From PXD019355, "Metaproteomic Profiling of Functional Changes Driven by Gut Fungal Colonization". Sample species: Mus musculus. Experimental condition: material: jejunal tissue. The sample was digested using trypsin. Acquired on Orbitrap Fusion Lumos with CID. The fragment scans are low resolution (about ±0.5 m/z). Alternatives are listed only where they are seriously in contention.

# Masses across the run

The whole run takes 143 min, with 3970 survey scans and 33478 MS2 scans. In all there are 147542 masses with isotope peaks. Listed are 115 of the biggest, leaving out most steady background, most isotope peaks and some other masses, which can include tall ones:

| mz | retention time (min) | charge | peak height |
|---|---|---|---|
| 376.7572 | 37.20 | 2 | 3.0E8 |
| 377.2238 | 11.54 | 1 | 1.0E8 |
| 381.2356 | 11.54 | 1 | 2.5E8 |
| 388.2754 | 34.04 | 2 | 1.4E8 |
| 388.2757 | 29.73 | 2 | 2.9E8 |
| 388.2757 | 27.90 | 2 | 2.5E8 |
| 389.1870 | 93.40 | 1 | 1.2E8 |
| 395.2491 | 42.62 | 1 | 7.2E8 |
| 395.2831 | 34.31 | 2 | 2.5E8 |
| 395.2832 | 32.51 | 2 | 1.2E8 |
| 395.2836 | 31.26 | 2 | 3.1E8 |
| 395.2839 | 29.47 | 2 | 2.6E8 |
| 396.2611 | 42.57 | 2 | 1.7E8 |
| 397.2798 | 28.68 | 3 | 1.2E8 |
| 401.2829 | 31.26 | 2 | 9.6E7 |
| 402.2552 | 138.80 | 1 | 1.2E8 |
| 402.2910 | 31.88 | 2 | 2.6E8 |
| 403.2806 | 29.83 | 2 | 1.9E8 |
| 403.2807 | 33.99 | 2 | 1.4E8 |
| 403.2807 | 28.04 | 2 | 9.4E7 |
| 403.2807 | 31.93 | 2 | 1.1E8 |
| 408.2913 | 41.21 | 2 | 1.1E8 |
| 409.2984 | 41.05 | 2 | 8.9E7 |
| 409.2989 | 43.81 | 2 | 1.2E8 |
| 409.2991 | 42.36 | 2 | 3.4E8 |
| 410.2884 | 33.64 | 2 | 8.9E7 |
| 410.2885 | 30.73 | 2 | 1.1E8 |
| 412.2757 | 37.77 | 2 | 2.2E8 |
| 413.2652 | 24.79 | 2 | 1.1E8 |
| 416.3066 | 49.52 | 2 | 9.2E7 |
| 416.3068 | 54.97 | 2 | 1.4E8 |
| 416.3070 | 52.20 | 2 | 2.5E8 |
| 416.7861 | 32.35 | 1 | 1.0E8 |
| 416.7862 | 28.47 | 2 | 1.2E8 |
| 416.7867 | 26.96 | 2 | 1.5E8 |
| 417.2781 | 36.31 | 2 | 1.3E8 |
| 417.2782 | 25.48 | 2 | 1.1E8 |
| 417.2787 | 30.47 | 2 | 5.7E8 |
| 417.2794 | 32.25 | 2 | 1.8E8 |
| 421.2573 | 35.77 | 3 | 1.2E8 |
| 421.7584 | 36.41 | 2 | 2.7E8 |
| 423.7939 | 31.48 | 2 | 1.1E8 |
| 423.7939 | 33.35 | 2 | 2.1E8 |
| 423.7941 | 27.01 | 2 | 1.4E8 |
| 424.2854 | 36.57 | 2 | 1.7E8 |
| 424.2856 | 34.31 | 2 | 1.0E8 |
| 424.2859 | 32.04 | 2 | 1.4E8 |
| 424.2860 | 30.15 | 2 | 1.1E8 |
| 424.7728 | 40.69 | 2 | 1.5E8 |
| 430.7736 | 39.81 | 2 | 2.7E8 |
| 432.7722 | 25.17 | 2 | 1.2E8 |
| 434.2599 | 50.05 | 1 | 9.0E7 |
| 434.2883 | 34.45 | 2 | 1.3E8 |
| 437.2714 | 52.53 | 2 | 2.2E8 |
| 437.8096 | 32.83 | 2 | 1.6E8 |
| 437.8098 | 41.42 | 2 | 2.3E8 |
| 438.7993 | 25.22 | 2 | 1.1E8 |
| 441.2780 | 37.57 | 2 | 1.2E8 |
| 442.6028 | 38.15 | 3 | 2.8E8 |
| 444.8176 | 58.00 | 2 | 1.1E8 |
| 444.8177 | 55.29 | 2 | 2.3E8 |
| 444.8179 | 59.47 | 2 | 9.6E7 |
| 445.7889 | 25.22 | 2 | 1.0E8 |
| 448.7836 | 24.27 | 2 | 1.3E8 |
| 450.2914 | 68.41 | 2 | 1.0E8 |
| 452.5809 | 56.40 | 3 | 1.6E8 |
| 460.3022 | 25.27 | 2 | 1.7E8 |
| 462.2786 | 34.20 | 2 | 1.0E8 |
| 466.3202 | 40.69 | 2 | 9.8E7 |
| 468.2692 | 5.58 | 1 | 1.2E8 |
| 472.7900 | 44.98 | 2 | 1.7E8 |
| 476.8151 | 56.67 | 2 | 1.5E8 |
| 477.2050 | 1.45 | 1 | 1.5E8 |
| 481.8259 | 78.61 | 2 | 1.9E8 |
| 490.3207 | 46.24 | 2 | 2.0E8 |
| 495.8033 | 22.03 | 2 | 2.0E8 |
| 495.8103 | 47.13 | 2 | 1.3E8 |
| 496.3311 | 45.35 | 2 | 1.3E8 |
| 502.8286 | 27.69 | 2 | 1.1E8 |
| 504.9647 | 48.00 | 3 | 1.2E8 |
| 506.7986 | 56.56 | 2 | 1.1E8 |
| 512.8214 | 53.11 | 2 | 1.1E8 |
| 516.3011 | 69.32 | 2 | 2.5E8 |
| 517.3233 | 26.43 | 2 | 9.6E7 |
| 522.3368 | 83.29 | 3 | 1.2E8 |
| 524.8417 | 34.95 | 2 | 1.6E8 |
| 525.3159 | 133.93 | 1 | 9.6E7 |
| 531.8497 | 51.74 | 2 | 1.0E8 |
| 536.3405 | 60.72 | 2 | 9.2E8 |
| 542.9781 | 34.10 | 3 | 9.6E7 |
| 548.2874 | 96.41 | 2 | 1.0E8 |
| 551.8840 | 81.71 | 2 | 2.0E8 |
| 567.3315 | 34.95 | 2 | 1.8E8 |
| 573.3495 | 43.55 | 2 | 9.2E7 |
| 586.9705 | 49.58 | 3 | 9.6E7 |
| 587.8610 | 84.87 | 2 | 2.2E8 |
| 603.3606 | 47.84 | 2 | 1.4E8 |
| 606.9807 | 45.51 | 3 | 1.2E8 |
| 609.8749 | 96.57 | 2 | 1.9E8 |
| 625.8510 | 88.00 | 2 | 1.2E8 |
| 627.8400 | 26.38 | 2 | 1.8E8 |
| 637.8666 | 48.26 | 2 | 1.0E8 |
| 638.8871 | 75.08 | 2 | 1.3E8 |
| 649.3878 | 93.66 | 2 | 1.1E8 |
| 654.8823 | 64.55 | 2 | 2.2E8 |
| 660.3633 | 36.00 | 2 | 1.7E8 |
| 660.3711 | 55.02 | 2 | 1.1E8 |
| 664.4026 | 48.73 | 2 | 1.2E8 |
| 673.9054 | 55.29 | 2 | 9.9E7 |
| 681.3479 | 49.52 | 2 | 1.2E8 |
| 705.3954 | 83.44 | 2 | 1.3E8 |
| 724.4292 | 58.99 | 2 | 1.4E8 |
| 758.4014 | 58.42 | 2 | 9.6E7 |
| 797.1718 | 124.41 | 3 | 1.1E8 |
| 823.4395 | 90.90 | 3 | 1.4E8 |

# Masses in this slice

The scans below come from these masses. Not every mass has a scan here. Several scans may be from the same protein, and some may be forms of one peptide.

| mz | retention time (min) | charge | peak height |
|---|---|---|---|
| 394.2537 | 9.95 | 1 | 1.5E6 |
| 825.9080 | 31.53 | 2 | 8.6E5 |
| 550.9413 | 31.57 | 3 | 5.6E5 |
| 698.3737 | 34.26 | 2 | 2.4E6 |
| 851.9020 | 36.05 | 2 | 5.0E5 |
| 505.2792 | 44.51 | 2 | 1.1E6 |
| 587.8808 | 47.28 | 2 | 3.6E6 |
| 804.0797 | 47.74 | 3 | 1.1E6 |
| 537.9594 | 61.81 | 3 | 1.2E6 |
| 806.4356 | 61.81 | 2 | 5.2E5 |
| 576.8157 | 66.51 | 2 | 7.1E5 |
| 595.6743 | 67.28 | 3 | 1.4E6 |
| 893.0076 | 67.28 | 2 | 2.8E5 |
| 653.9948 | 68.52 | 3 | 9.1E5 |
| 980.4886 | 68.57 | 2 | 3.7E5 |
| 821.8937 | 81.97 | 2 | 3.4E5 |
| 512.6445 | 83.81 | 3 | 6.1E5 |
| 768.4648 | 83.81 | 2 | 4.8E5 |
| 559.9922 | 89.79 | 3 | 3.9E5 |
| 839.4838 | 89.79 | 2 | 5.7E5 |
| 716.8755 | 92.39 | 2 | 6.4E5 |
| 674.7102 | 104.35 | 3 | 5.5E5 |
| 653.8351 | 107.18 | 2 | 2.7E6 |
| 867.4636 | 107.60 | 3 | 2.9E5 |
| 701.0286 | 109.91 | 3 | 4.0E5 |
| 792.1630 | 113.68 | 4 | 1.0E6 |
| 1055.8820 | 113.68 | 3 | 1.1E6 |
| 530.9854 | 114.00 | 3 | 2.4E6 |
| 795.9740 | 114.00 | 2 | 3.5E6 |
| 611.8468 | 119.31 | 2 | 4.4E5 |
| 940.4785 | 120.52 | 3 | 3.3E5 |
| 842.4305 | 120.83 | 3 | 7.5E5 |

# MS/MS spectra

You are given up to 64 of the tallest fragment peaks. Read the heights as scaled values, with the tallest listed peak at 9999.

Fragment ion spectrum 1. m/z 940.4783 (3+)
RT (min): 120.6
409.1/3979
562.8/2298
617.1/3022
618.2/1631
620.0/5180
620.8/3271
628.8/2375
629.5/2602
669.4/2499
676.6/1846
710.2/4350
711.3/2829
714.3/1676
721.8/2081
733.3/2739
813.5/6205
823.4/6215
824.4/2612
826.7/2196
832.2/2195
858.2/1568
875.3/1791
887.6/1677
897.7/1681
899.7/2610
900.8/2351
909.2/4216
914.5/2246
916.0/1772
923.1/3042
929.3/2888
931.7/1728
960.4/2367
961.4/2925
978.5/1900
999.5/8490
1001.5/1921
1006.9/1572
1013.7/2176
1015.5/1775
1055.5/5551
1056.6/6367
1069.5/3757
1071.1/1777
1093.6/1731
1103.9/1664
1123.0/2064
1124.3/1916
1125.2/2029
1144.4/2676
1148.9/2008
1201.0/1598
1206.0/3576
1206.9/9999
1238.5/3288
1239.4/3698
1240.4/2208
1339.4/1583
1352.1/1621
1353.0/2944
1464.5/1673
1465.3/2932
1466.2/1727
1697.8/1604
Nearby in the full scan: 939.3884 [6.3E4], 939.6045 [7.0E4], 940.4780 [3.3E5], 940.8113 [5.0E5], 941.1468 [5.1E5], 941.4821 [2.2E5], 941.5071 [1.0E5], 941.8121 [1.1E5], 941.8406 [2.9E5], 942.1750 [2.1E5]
Plausible peptides: {"(+229.16)-GENSPVEINSVLLDYHLWDYAR": "99%"}
Interpreted peaks:
ion	m/z
y_3	409.1
y_5	710.2
y_6	823.4
y_7	960.4
y_9	1238.5
y_9^2+	620.0
y_11	1464.5
y_11^2+	733.3
b_4	617.1
b_5	714.3
b_16^2+	999.5
b_18^2+	1148.9
b_19^2+	1206.0
b_11-H2O^2+	669.4
b_8 or b_17^2+	1055.5
b_4 iso1	618.2
y_6 iso1	824.4

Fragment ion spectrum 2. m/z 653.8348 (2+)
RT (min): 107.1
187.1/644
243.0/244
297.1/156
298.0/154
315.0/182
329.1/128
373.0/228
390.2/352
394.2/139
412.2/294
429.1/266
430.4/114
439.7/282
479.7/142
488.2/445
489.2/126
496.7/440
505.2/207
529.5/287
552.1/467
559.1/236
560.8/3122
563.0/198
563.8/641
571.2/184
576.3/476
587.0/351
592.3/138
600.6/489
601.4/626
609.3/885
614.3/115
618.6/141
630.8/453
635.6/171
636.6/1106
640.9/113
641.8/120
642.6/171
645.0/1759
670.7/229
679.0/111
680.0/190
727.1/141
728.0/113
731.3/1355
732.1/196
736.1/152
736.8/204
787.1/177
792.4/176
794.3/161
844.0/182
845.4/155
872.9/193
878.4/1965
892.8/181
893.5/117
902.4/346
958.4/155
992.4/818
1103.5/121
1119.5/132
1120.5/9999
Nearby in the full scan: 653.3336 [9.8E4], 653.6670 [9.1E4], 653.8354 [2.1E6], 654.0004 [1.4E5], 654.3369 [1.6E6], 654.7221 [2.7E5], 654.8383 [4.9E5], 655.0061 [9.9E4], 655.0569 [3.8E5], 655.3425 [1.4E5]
Plausible peptides: {"(+229.16)-VDTWFNQPA": "99%"}
Interpreted peaks:
ion	m/z
y_2	187.1
y_4	429.1
y_5	576.3
b_4	731.3
b_5	878.4
b_6	992.4
b_7	1120.5
y_4-NH3	412.2
y_5-NH3	559.1
p-H2O^2+	645.0
b_4 iso1	732.1

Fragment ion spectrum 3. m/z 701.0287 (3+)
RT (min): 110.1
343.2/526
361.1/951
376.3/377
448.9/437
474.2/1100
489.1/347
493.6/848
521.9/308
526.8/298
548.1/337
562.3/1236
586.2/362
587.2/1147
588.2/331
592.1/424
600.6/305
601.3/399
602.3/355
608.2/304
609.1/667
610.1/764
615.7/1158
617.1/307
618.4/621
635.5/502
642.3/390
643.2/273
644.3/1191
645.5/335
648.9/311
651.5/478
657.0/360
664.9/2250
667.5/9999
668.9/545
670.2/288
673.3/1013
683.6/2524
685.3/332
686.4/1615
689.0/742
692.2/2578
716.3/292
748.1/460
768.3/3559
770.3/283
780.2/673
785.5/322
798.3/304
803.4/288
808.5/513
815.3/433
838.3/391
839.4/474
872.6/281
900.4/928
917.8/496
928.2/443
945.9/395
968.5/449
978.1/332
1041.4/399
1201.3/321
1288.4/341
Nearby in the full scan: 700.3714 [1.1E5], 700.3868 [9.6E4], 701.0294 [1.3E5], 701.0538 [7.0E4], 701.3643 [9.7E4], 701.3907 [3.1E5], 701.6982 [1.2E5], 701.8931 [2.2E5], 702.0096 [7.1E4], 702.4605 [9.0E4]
Plausible peptides: {"(+229.16)-EK(+229.16)PYFPIPEDC(+57.02)TF": "99%"}
Interpreted peaks:
ion	m/z
y_6	768.3
b_5^2+	562.3
b_7^2+	667.5
b_12^2+	968.5
a_3	785.5

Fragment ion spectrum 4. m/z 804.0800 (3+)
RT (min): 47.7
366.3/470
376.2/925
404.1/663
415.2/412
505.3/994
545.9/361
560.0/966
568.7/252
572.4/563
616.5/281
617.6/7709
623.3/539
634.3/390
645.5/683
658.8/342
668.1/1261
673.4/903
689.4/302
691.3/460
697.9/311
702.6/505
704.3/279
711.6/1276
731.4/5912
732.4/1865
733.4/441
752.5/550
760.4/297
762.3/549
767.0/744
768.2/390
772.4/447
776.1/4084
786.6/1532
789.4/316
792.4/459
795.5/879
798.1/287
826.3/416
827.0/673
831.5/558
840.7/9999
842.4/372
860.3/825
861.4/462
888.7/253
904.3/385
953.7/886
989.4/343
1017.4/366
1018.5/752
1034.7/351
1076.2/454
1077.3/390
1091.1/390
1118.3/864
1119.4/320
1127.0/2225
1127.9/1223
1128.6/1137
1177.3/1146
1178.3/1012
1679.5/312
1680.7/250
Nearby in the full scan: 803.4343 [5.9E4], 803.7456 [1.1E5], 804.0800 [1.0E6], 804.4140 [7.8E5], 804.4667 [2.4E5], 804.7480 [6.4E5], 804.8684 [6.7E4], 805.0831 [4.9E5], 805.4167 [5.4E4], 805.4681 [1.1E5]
Plausible peptides: {"(+229.16)-LK(+229.16)EC(+57.02)EDTSEEPEEK(+229.16)": "99%"}
Interpreted peaks:
ion	m/z
y_1	376.2
y_2	505.3
y_3	634.3
y_4	731.4
y_4^2+	366.3
y_5	860.3
y_13^2+	1034.7
b_3^2+	415.2
b_5^2+	560.0
b_6^2+	617.6
b_7^2+	668.1
b_9^2+	776.1
b_10^2+	840.7
b_12^2+	953.7
y_5-H2O	842.4
b_7-H2O^2+	658.8
b_8^2+ or y_10^2+	711.6
y_4 iso1	732.4
y_5 iso1	861.4

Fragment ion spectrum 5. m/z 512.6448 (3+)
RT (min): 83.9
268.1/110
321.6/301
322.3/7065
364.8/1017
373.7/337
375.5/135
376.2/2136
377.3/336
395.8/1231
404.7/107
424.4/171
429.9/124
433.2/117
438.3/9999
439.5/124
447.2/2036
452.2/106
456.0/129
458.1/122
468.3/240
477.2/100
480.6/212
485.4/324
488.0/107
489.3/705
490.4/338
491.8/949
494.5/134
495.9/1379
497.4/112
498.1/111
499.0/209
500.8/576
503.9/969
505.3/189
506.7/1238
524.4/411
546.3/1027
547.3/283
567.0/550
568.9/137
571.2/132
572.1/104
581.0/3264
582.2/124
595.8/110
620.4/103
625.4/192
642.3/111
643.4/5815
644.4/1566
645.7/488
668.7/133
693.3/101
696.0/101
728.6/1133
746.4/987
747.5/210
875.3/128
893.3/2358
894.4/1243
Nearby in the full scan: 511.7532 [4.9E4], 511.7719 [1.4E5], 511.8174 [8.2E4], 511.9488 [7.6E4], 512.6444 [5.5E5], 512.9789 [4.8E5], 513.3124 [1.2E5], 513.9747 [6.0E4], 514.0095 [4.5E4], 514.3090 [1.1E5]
Plausible peptides: {"(+229.16)-ASSAVTFPGIK(+229.16)": "99%"}
Interpreted peaks:
ion	m/z
y_1	376.2
y_2	489.3
y_4	643.4
y_4^2+	322.3
y_5^2+	395.8
b_6	746.4
b_6^2+	373.7
b_7	893.3
b_9^2+	524.4
b_10^2+	581.0
b_6-H2O^2+	364.8
b_7-H2O^2+	438.3
b_7^2+ or a_3	447.2
b_8^2+ or y_7^2+	495.9
y_3 or b_4	546.3
p-H2O^3+	506.7
y_1 iso1	377.3
y_4 iso1	644.4
b_6 iso1	747.5
b_7 iso1	894.4

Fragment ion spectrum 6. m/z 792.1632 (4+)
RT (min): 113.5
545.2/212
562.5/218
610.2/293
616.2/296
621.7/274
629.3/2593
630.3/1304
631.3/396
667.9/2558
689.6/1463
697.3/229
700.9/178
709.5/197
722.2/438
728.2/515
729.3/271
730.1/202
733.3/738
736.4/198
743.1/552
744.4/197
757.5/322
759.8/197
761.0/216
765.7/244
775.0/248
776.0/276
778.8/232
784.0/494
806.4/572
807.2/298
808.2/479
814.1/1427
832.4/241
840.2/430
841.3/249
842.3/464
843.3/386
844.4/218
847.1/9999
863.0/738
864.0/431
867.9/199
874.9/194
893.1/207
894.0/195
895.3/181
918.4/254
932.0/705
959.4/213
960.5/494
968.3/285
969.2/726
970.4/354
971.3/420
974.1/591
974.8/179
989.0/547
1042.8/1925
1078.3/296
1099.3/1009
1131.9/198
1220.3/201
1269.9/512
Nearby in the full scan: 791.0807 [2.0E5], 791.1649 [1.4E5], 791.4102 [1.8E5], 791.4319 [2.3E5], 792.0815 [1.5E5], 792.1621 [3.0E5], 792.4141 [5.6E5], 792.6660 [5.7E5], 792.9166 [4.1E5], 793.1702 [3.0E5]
Plausible peptides: {"(+229.16)-EK(+229.16)PYFPIPEDC(+57.02)TFIQNVPLEDR": "90%"}
Interpreted peaks:
ion	m/z
y_5	629.3
y_6	728.2
y_7	842.3
b_7^2+	667.9
y_5 iso1	630.3
y_6 iso1	729.3

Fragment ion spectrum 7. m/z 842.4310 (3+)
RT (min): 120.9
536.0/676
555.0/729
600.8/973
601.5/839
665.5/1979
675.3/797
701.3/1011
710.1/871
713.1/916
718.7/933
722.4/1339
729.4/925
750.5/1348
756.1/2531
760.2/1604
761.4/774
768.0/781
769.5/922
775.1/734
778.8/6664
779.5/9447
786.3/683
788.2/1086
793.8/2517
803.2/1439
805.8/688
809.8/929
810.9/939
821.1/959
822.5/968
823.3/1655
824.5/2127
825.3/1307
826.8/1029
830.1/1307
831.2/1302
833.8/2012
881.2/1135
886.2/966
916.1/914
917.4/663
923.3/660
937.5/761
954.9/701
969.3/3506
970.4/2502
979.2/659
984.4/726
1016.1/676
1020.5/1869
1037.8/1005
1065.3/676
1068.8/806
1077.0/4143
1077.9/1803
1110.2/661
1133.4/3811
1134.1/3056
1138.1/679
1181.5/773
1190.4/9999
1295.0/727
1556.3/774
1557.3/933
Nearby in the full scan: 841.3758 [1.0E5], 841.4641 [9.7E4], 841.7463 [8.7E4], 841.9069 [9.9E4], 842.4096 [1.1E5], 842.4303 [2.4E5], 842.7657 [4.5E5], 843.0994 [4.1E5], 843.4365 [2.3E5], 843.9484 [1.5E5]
Plausible peptides: {"(+229.16)-GEAVDEGEIAENLPEQEILIQ": "60%"}
Interpreted peaks:
ion	m/z
y_8	969.3
b_5	701.3
b_10^2+	600.8
b_11^2+	665.5
b_12^2+	722.4
b_13^2+	778.8
b_17^2+	1020.5
b_18^2+	1077.0
b_19^2+	1133.4
b_20^2+	1190.4
y_8 iso1	970.4

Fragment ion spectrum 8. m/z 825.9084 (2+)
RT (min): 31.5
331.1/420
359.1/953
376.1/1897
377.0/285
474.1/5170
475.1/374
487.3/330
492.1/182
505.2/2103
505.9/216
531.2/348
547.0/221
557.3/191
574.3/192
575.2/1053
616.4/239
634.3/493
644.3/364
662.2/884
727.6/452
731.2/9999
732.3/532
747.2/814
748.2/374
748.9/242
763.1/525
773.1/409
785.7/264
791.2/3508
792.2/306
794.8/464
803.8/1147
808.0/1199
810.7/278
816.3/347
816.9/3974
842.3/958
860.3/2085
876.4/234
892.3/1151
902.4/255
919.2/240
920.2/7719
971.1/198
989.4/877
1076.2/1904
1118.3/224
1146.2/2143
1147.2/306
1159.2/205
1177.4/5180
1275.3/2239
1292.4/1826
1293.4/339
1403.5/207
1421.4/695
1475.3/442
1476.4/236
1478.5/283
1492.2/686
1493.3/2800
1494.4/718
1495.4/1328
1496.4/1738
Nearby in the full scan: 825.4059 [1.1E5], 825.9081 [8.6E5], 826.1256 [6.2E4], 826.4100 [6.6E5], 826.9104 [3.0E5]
Relative to scan 4, the neutral mass is about 759.42 Da lighter. Shared peaks include scan 4's y_1, y_2, y_3, y_4 and y_5.
Plausible peptides: {"(+229.16)-EDTSEEPEEK(+229.16)": "99%"}
Interpreted peaks:
ion	m/z
y_1	376.1
y_2	505.2
y_3	634.3
y_4	731.2
y_5	860.3
y_6	989.4
y_7	1076.2
y_8	1177.4
y_9	1292.4
b_1	359.1
b_2	474.1
b_3	575.2
b_4	662.2
b_5	791.2
b_6	920.2
b_8	1146.2
b_9	1275.3
y_5-H2O	842.3
b_3-H2O	557.3
b_4-H2O	644.3
b_5-H2O	773.1
a_1	331.1
a_3	547.0
a_5	763.1
a_6	892.3
a_8	1118.3
p-H2O^2+	816.9
y_1 iso1	377.0
b_2 iso1	475.1
y_4 iso1	732.3
b_5 iso1	792.2
b_8 iso1	1147.2
y_9 iso1	1293.4

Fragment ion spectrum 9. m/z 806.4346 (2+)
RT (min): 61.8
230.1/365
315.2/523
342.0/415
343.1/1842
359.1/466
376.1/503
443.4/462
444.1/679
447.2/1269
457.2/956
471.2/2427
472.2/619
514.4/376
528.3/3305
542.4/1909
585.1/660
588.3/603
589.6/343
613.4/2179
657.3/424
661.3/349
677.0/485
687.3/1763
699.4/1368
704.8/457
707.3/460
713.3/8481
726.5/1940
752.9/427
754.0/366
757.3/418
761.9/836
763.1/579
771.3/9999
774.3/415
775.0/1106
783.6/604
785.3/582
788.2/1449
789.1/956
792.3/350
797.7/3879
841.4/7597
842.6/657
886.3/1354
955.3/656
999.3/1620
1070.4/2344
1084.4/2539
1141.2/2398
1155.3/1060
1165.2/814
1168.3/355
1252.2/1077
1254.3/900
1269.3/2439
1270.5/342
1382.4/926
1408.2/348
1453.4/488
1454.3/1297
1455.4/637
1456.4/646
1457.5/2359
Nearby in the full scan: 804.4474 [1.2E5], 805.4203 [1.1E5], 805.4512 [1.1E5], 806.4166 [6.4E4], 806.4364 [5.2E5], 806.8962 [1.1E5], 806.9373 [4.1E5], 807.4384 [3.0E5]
Plausible peptides: {"(+229.16)-LQAALDNEAGGRPA": "99%"}
Interpreted peaks:
ion	m/z
y_5	457.2
y_6	528.3
y_7	657.3
y_8	771.3
y_9	886.3
y_10	999.3
y_11	1070.4
y_12	1141.2
b_2	471.2
b_3	542.4
b_4	613.4
b_5	726.5
b_6	841.4
b_7	955.3
b_8	1084.4
b_9	1155.3
b_12^2+	713.3
b_13^2+	761.9
a_1	315.2
a_3	514.4
y_3 or b_1	343.1
y_13 or b_11	1269.3
p-H2O^2+	797.7
b_2 iso1	472.2
b_6 iso1	842.6

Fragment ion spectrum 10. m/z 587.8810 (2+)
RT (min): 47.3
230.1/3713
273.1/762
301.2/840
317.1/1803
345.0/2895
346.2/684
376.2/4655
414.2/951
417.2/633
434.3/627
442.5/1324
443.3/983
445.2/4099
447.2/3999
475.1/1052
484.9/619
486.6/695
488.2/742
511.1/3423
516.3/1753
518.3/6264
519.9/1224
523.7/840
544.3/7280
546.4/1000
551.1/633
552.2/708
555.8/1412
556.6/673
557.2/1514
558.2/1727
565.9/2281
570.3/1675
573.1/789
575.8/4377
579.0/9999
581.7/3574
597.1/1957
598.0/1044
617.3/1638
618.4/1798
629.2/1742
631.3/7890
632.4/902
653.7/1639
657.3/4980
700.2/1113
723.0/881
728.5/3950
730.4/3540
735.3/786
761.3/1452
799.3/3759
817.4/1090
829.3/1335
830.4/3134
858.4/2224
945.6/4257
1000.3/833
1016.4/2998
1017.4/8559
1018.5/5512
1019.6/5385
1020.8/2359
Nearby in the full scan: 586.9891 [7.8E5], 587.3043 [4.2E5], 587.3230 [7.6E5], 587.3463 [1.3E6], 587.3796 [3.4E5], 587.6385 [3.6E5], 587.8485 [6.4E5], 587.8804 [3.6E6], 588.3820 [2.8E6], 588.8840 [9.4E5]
Plausible peptides: {"(+229.16)-SQVLAAK(+229.16)": "99%"}
Interpreted peaks:
ion	m/z
y_1	376.2
y_2	447.2
y_3	518.3
y_4	631.3
y_5	730.4
y_6	858.4
b_1	317.1
b_2	445.2
b_3	544.3
b_4	657.3
b_5	728.5
b_6	799.3
a_2	417.2
a_3	516.3
p-H2O^2+	579.0
y_4 iso1	632.4

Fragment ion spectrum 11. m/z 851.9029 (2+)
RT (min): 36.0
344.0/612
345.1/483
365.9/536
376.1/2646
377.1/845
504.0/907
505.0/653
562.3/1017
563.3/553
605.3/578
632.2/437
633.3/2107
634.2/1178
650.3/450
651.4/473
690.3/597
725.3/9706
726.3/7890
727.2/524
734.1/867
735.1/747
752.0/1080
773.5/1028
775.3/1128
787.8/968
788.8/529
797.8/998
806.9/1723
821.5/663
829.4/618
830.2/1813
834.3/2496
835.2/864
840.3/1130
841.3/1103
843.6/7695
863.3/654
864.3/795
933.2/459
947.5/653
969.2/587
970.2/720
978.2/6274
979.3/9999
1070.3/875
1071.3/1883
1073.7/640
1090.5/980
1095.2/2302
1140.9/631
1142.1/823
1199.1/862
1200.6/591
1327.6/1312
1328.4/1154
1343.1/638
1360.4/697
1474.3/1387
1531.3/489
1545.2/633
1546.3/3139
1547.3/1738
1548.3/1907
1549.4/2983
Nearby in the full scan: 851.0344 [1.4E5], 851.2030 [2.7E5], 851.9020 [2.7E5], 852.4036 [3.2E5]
Plausible peptides: {"(+229.16)-NC(+57.02)ETEDYGEK(+229.16)": "99%"}
Interpreted peaks:
ion	m/z
y_1	376.1
y_3	562.3
y_4	725.3
y_5	840.3
y_6	969.2
y_7	1070.3
b_1	344.0
b_2	504.0
b_3	633.3
b_4	734.1
b_5	863.3
b_6	978.2
b_9	1327.6
a_3	605.3
y_1 iso1	377.1

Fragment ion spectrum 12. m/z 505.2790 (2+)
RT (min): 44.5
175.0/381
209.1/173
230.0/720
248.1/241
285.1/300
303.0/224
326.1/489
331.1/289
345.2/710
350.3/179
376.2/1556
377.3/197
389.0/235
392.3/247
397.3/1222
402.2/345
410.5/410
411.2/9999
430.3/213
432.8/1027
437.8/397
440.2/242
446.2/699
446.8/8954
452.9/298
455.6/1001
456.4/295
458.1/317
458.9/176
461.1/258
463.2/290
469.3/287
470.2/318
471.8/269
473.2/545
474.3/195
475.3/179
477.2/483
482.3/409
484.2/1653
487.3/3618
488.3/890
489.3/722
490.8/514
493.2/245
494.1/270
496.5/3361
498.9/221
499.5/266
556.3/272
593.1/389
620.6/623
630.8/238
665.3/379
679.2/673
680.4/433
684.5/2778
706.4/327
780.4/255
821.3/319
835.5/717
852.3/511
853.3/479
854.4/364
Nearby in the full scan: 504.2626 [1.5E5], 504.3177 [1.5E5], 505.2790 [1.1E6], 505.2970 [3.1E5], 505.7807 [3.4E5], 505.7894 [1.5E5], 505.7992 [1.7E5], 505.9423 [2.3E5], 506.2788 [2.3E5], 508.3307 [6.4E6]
Plausible peptides: {"(+229.16)-DLPEHAV": "95%"}
Interpreted peaks:
ion	m/z
y_3	326.1
y_6	665.3
b_1	345.2
b_4	684.5
b_5^2+	411.2
b_6^2+	446.8
a_2	430.3
p-H2O^2+	496.5

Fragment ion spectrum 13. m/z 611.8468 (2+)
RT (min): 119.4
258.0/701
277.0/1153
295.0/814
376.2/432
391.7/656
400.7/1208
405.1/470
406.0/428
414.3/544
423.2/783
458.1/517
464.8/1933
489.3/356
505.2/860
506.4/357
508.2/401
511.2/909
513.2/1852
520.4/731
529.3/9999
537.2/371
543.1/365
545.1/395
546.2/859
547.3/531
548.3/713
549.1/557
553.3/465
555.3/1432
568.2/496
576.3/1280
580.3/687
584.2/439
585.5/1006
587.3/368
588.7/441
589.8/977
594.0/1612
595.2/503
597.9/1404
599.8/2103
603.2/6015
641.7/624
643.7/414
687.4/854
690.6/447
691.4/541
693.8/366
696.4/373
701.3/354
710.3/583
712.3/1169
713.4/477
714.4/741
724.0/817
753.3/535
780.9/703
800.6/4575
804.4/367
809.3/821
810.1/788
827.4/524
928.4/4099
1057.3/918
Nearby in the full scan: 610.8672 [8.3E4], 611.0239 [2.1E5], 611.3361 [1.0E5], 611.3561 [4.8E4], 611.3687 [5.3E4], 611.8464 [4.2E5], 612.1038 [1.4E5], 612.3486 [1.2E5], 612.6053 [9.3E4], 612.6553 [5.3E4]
Plausible peptides: {"(+229.16)-LGISSLQEF": "99%"}
Interpreted peaks:
ion	m/z
y_2	295.0
y_3	423.2
y_6	710.3
b_3	513.2
b_5	687.4
b_6	800.6
b_7	928.4
b_8	1057.3
y_2-H2O	277.0
y_3-H2O	405.1

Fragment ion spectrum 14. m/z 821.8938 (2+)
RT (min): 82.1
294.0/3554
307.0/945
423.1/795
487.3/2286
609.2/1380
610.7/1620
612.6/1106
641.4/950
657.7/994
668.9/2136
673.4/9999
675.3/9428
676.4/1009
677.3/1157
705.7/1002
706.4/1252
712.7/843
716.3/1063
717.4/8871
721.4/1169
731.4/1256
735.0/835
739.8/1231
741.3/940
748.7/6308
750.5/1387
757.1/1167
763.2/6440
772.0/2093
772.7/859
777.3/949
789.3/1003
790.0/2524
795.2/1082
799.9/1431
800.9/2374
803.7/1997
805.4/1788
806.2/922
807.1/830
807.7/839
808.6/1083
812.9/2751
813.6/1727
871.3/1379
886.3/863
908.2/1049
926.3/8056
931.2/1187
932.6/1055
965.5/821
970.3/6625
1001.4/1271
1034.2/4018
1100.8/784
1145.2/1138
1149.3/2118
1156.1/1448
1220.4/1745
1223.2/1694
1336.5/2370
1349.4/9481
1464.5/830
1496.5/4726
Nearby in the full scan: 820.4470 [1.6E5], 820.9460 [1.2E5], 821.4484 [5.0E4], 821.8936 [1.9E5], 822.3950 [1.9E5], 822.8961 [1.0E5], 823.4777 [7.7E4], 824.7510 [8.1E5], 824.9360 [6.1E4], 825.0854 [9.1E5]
Plausible peptides: {"(+229.16)-GTVGEPTYDAEFQ": "99%"}
Interpreted peaks:
ion	m/z
y_2	294.0
y_3	423.1
y_5	609.2
y_6	772.0
y_8	970.3
y_10	1156.1
b_3	487.3
b_5	673.4
b_7	871.3
b_8	1034.2
b_9	1149.3
b_10	1220.4
b_11	1349.4
b_12	1496.5
p-H2O^2+	812.9

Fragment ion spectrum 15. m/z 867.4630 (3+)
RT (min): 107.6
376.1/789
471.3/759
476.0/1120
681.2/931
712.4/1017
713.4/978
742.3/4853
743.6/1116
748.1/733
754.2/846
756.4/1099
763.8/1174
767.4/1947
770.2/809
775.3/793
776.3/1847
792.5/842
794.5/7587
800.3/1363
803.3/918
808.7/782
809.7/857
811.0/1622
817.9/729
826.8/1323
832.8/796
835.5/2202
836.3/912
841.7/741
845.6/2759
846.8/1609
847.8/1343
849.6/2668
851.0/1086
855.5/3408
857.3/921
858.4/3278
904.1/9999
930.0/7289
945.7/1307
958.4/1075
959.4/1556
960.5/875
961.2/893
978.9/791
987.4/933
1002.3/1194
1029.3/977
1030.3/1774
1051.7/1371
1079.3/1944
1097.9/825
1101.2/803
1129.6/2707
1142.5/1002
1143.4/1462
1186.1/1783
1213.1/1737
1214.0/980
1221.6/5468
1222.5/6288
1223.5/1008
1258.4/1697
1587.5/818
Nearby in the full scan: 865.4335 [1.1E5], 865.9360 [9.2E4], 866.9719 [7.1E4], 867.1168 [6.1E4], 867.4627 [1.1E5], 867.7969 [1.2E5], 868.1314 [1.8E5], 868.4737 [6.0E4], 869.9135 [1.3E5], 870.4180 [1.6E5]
Plausible peptides: {"(+229.16)-LGVQDLFSSSK(+229.16)ADLSGMSGSR": "99%"}
Interpreted peaks:
ion	m/z
y_7	681.2
y_8	794.5
y_13^2+	756.4
y_14^2+	800.3
y_16^2+	930.0
y_17^2+	987.4
y_18^2+	1051.7
y_19^2+	1101.2
y_20^2+	1129.6
b_5	742.3
b_6	855.5
b_11^2+	811.0
b_13^2+	904.1
b_17^2+	1097.9
y_8-H2O	776.3
a_3	471.3

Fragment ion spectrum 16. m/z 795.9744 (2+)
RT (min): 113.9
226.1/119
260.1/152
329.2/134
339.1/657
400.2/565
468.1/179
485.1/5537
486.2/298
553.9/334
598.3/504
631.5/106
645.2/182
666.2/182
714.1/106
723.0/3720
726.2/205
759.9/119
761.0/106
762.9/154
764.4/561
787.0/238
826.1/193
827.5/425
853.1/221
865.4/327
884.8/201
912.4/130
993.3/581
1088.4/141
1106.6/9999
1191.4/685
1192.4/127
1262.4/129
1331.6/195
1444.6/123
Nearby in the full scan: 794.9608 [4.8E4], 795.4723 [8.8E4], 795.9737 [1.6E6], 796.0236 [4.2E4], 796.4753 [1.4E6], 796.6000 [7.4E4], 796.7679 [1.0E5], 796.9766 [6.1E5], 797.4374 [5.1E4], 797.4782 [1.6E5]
Plausible peptides: {"(+229.16)-VAPPGLTQIPQIQ": "99%"}
Interpreted peaks:
ion	m/z
y_2	260.1
y_4	485.1
y_5	598.3
y_6	726.2
y_7	827.5
y_11	1191.4
b_1	329.2
b_2	400.2
b_6	764.4
b_7	865.4
b_8	993.3
b_9	1106.6
p-H2O^2+	787.0
y_4 iso1	486.2
y_11 iso1	1192.4

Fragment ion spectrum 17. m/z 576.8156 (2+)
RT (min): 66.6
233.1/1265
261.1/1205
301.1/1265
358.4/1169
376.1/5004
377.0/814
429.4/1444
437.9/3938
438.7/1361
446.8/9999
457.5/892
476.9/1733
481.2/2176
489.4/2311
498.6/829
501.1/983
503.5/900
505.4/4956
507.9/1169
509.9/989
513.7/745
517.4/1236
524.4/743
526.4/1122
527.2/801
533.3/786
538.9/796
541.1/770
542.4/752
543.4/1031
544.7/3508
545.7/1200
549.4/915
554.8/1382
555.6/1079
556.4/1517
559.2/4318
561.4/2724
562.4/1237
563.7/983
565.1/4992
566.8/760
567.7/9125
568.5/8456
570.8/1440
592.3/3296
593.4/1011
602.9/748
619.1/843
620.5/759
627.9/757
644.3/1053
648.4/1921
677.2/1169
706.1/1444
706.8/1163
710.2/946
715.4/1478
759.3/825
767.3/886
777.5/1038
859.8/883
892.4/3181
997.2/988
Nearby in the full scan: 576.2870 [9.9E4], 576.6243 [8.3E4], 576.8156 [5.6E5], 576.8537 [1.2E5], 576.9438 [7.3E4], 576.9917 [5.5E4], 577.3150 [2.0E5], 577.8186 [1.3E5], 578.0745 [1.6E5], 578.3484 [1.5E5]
Plausible peptides: {"FIWNSEK(+229.16)": "99%"}
Interpreted peaks:
ion	m/z
y_1	376.1
y_2	505.4
y_3	592.3
y_4	706.1
y_5	892.4
y_5^2+	446.8
y_6^2+	503.5
b_2	261.1
b_5	648.4
b_6	777.5
b_6-H2O	759.3
a_2	233.1
a_4	533.3
p-H2O^2+	567.7
y_1 iso1	377.0
y_3 iso1	593.4

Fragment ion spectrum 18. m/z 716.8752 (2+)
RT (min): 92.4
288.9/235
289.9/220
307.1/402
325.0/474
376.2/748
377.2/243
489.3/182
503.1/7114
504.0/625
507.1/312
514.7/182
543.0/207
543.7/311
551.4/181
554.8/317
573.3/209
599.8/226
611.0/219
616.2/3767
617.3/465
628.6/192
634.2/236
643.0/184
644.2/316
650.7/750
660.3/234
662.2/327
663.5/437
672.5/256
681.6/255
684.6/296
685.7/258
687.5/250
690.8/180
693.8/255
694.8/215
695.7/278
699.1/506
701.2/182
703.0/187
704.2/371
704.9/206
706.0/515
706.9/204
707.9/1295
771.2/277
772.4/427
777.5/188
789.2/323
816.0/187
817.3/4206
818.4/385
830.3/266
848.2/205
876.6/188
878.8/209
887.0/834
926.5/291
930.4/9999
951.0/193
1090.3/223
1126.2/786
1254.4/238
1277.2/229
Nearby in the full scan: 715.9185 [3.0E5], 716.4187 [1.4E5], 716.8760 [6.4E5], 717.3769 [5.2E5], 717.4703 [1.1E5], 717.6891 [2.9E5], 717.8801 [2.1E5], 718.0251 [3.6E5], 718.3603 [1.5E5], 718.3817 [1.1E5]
Plausible peptides: {"(+229.16)-YNPNVLPVQC(+57.02)": "95%"}
Interpreted peaks:
ion	m/z
y_2	307.1
y_4	503.1
y_5	616.2
y_8	926.5
b_2	507.1
b_5	817.3
b_6	930.4
y_2-H2O	288.9
p-H2O^2+	707.9
y_4 iso1	504.0
y_5 iso1	617.3
b_5 iso1	818.4

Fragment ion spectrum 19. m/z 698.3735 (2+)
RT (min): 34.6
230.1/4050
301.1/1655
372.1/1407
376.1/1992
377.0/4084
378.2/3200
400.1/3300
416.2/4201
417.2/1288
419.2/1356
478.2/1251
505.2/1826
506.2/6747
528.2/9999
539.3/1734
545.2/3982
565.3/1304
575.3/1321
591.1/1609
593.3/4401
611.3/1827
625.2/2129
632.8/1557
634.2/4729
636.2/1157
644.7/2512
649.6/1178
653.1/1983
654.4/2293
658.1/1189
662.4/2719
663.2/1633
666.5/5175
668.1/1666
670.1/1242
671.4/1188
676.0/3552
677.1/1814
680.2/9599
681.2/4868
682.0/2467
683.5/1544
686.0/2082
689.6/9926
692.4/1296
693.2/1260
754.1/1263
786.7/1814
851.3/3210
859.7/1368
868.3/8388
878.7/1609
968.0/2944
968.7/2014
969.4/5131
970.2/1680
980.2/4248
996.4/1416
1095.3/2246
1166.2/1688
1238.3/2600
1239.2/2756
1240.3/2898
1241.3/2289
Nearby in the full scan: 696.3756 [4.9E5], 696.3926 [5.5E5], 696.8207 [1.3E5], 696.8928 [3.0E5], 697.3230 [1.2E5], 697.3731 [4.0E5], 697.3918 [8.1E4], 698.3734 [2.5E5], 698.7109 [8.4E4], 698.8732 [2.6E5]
Plausible peptides: {"(+229.16)-AVQPPEEGPSR": "98%"}
Interpreted peaks:
ion	m/z
y_4	416.2
y_5	545.2
y_8	868.3
y_9	996.4
y_10	1095.3
b_1	301.1
b_2	400.1
b_3	528.2
b_4	625.2
b_6	851.3
a_2	372.1
p-H2O^2+	689.6
y_4 iso1	417.2

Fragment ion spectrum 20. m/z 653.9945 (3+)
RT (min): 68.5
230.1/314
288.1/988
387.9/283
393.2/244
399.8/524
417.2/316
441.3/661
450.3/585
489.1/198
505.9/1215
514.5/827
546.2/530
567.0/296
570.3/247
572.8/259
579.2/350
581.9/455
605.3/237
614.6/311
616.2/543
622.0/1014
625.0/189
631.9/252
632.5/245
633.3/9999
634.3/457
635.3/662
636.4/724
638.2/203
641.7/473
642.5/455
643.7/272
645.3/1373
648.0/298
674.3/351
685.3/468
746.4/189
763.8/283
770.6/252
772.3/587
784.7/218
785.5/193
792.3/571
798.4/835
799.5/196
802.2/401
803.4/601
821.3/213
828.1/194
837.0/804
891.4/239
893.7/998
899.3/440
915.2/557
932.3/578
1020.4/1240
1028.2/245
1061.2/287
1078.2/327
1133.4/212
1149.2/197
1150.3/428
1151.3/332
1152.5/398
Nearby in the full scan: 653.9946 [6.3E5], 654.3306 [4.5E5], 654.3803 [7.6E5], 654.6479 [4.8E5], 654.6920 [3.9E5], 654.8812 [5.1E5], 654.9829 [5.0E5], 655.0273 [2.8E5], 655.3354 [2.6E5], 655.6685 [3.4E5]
Plausible peptides: {"(+229.16)-SAPEALTEEEQEELR": "99%"}
Interpreted peaks:
ion	m/z
y_2	288.1
y_3	417.2
y_4	546.2
y_5	674.3
y_6	803.4
y_7	932.3
y_9^2+	581.9
y_10^2+	638.2
b_5	685.3
b_6	798.4
b_7^2+	450.3
b_8^2+	514.5
b_9^2+	579.2
b_10^2+	643.7
b_12^2+	772.3
b_13^2+	837.0
b_14^2+	893.7
b_8-H2O^2+	505.9
b_6 iso1	799.5

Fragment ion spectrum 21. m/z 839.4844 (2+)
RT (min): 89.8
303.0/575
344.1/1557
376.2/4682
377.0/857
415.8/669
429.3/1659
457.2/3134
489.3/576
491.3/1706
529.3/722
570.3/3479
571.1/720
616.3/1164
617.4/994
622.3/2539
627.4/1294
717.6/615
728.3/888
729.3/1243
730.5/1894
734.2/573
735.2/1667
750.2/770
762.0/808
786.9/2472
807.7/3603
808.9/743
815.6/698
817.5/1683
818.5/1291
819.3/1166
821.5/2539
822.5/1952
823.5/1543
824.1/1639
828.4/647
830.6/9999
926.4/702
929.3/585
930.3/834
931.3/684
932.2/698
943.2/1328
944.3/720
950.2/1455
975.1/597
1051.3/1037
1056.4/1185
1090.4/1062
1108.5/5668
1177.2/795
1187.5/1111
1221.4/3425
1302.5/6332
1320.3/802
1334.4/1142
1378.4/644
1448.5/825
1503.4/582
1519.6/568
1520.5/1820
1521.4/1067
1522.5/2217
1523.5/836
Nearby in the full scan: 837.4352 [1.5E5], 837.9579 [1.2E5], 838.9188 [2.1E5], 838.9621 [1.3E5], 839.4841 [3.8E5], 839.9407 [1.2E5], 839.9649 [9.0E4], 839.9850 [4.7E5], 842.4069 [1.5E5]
Plausible peptides: {"(+229.16)-NILGTNTIMDK(+229.16)": "99%"}
Interpreted peaks:
ion	m/z
y_1	376.2
y_2	491.3
y_3	622.3
y_4	735.2
y_6	950.2
y_7	1051.3
y_8	1108.5
y_9	1221.4
y_10	1334.4
b_1	344.1
b_2	457.2
b_3	570.3
b_4	627.4
b_5	728.3
b_7	943.2
b_8	1056.4
b_9	1187.5
b_10	1302.5
y_8-H2O	1090.4
b_7-NH3	926.4
a_2	429.3
p-H2O^2+	830.6
b_3 iso1	571.1
b_7 iso1	944.3

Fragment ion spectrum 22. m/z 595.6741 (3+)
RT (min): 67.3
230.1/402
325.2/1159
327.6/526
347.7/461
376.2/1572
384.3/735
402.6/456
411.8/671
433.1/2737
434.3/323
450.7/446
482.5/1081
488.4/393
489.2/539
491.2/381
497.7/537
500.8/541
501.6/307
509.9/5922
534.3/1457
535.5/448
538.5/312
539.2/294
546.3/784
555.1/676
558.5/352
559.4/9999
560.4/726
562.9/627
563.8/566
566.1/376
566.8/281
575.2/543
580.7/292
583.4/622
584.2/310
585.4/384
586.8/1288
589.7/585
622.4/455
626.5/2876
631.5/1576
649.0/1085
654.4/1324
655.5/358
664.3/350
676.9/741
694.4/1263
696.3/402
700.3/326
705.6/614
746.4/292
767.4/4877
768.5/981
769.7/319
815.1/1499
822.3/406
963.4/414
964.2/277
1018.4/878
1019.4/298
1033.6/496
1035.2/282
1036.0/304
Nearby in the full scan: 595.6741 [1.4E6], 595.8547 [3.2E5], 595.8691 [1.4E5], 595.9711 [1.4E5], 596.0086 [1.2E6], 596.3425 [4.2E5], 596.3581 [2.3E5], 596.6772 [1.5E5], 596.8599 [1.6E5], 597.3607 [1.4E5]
Plausible peptides: {"(+229.16)-NPNVLPVQC(+57.02)TGK(+229.16)": "99%"}
Interpreted peaks:
ion	m/z
y_1	376.2
y_2	433.1
y_3	534.3
y_4	694.4
y_5	822.3
y_7	1018.4
y_7^2+	509.9
b_3	555.1
b_4	654.4
b_5	767.4
b_7	963.4
b_7^2+	482.5
b_9^2+	626.5
y_2 iso1	434.3
b_4 iso1	655.5
b_5 iso1	768.5
y_7 iso1	1019.4

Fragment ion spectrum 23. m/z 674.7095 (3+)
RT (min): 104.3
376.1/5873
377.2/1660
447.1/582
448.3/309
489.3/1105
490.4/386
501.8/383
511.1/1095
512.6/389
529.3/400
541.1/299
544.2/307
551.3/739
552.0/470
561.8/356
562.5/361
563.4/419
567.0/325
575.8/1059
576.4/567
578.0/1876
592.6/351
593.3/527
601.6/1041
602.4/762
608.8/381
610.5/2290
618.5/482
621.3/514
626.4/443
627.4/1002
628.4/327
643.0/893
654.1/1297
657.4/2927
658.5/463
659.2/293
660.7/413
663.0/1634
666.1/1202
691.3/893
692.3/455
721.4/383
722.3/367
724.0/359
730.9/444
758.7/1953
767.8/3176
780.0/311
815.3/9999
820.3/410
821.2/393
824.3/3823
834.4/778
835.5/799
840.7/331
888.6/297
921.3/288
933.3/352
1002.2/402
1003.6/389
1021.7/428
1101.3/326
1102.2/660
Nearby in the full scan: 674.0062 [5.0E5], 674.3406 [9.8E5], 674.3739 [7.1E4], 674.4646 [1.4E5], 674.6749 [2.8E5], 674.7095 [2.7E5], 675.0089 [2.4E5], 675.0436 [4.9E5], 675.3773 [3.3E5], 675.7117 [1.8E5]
Plausible peptides: {"(+229.16)-LGNLPYDVTEDSIK(+229.16)": "99%"}
Interpreted peaks:
ion	m/z
y_1	376.1
y_2	489.3
y_3	576.4
y_4	691.3
y_5	820.3
y_6	921.3
y_7^2+	511.1
b_4	627.4
b_9^2+	601.6
b_10^2+	666.1
b_12^2+	767.8
b_13^2+	824.3
b_10-H2O^2+	657.4
y_1 iso1	377.2
y_2 iso1	490.4
b_4 iso1	628.4
y_4 iso1	692.3

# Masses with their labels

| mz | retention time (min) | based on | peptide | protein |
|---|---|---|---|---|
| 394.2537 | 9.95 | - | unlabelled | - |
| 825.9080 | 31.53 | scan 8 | (+229.16)-EDTSEEPEEK(+229.16) | Slc43a2 |
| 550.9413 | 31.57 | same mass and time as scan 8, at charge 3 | (+229.16)-EDTSEEPEEK(+229.16) | Slc43a2 |
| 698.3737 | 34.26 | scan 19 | (+229.16)-AVQPPEEGPSR | Eif4b |
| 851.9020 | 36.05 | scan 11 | (+229.16)-NC(+57.02)ETEDYGEK(+229.16) | Hnrnpu |
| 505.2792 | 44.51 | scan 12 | (+229.16)-DLPEHAV | Hnrnpu |
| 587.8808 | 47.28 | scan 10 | (+229.16)-SQVLAAK(+229.16) | Tpd52 |
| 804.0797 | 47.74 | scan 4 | (+229.16)-LK(+229.16)EC(+57.02)EDTSEEPEEK(+229.16) | Slc43a2 |
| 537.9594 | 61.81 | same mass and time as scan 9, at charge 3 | (+229.16)-LQAALDNEAGGRPA | Hnrnpu |
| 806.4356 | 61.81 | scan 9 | (+229.16)-LQAALDNEAGGRPA | Hnrnpu |
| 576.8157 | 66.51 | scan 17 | FIWNSEK(+229.16) | Atp1b1 |
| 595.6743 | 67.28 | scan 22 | (+229.16)-NPNVLPVQC(+57.02)TGK(+229.16) | Atp1b1 |
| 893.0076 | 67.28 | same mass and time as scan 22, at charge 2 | (+229.16)-NPNVLPVQC(+57.02)TGK(+229.16) | Atp1b1 |
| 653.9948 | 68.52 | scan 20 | (+229.16)-SAPEALTEEEQEELR | Tpd52 |
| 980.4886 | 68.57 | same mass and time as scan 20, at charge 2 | (+229.16)-SAPEALTEEEQEELR | Tpd52 |
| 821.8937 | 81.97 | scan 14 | (+229.16)-GTVGEPTYDAEFQ | Dync1h1 |
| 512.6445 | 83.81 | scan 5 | (+229.16)-ASSAVTFPGIK(+229.16) | Slc43a2 |
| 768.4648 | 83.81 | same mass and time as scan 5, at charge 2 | (+229.16)-ASSAVTFPGIK(+229.16) | Slc43a2 |
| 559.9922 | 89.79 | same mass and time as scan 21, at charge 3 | (+229.16)-NILGTNTIMDK(+229.16) | Hnrnpu |
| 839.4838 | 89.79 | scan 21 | (+229.16)-NILGTNTIMDK(+229.16) | Hnrnpu |
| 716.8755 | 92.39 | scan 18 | (+229.16)-YNPNVLPVQC(+57.02) | Atp1b1 |
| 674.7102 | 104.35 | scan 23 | (+229.16)-LGNLPYDVTEDSIK(+229.16) | Eif4b |
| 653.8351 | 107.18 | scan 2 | (+229.16)-VDTWFNQPA | Rpl13 |
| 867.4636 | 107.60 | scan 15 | (+229.16)-LGVQDLFSSSK(+229.16)ADLSGMSGSR | Serpinb1a (or a close relative) |
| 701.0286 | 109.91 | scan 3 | (+229.16)-EK(+229.16)PYFPIPEDC(+57.02)TF | Hnrnpu |
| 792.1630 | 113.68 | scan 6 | (+229.16)-EK(+229.16)PYFPIPEDC(+57.02)TFIQNVPLEDR | Hnrnpu |
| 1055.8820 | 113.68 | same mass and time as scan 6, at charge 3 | (+229.16)-EK(+229.16)PYFPIPEDC(+57.02)TFIQNVPLEDR | Hnrnpu |
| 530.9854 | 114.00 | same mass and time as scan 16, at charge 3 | (+229.16)-VAPPGLTQIPQIQ | Atp1b1 |
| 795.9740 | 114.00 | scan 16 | (+229.16)-VAPPGLTQIPQIQ | Atp1b1 |
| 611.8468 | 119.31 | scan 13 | (+229.16)-LGISSLQEF | Tpd52 |
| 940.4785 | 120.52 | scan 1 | (+229.16)-GENSPVEINSVLLDYHLWDYAR | QNG1 |
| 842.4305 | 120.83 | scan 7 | (+229.16)-GEAVDEGEIAENLPEQEILIQ (uncertain) | Dync1h1, if the peptide is right |

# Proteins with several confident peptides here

- Scans 3, 6, 9, 11, 12 and 21: 6 peptides of Heterogeneous nuclear ribonucleoprotein U (Hnrnpu, Q8VEK3). These scans cover residues 38-51, 366-375, 439-460, 502-512 and 603-609 of its 800 residues.
- Scans 4, 5 and 8: 3 peptides of Large neutral amino acids transporter small subunit 4 (Slc43a2, Q8CGA3). These scans cover residues 188-198 and 389-402 of its 568 residues.
- Scans 10, 13 and 20: 3 peptides of Tumor protein D52 (Tpd52, Q62393). These scans cover residues 65-79, 93-99 and 110-118 of its 224 residues.
- Scans 16, 17, 18 and 22: 4 peptides of Sodium/potassium-transporting ATPase subunit beta-1 (Atp1b1, P14094). These scans cover residues 15-21, 72-84 and 205-217 of its 304 residues.
- Scans 19 and 23: 2 peptides of Eukaryotic translation initiation factor 4B (Eif4b, Q8BGD9). These scans cover residues 100-113 and 514-524 of its 611 residues.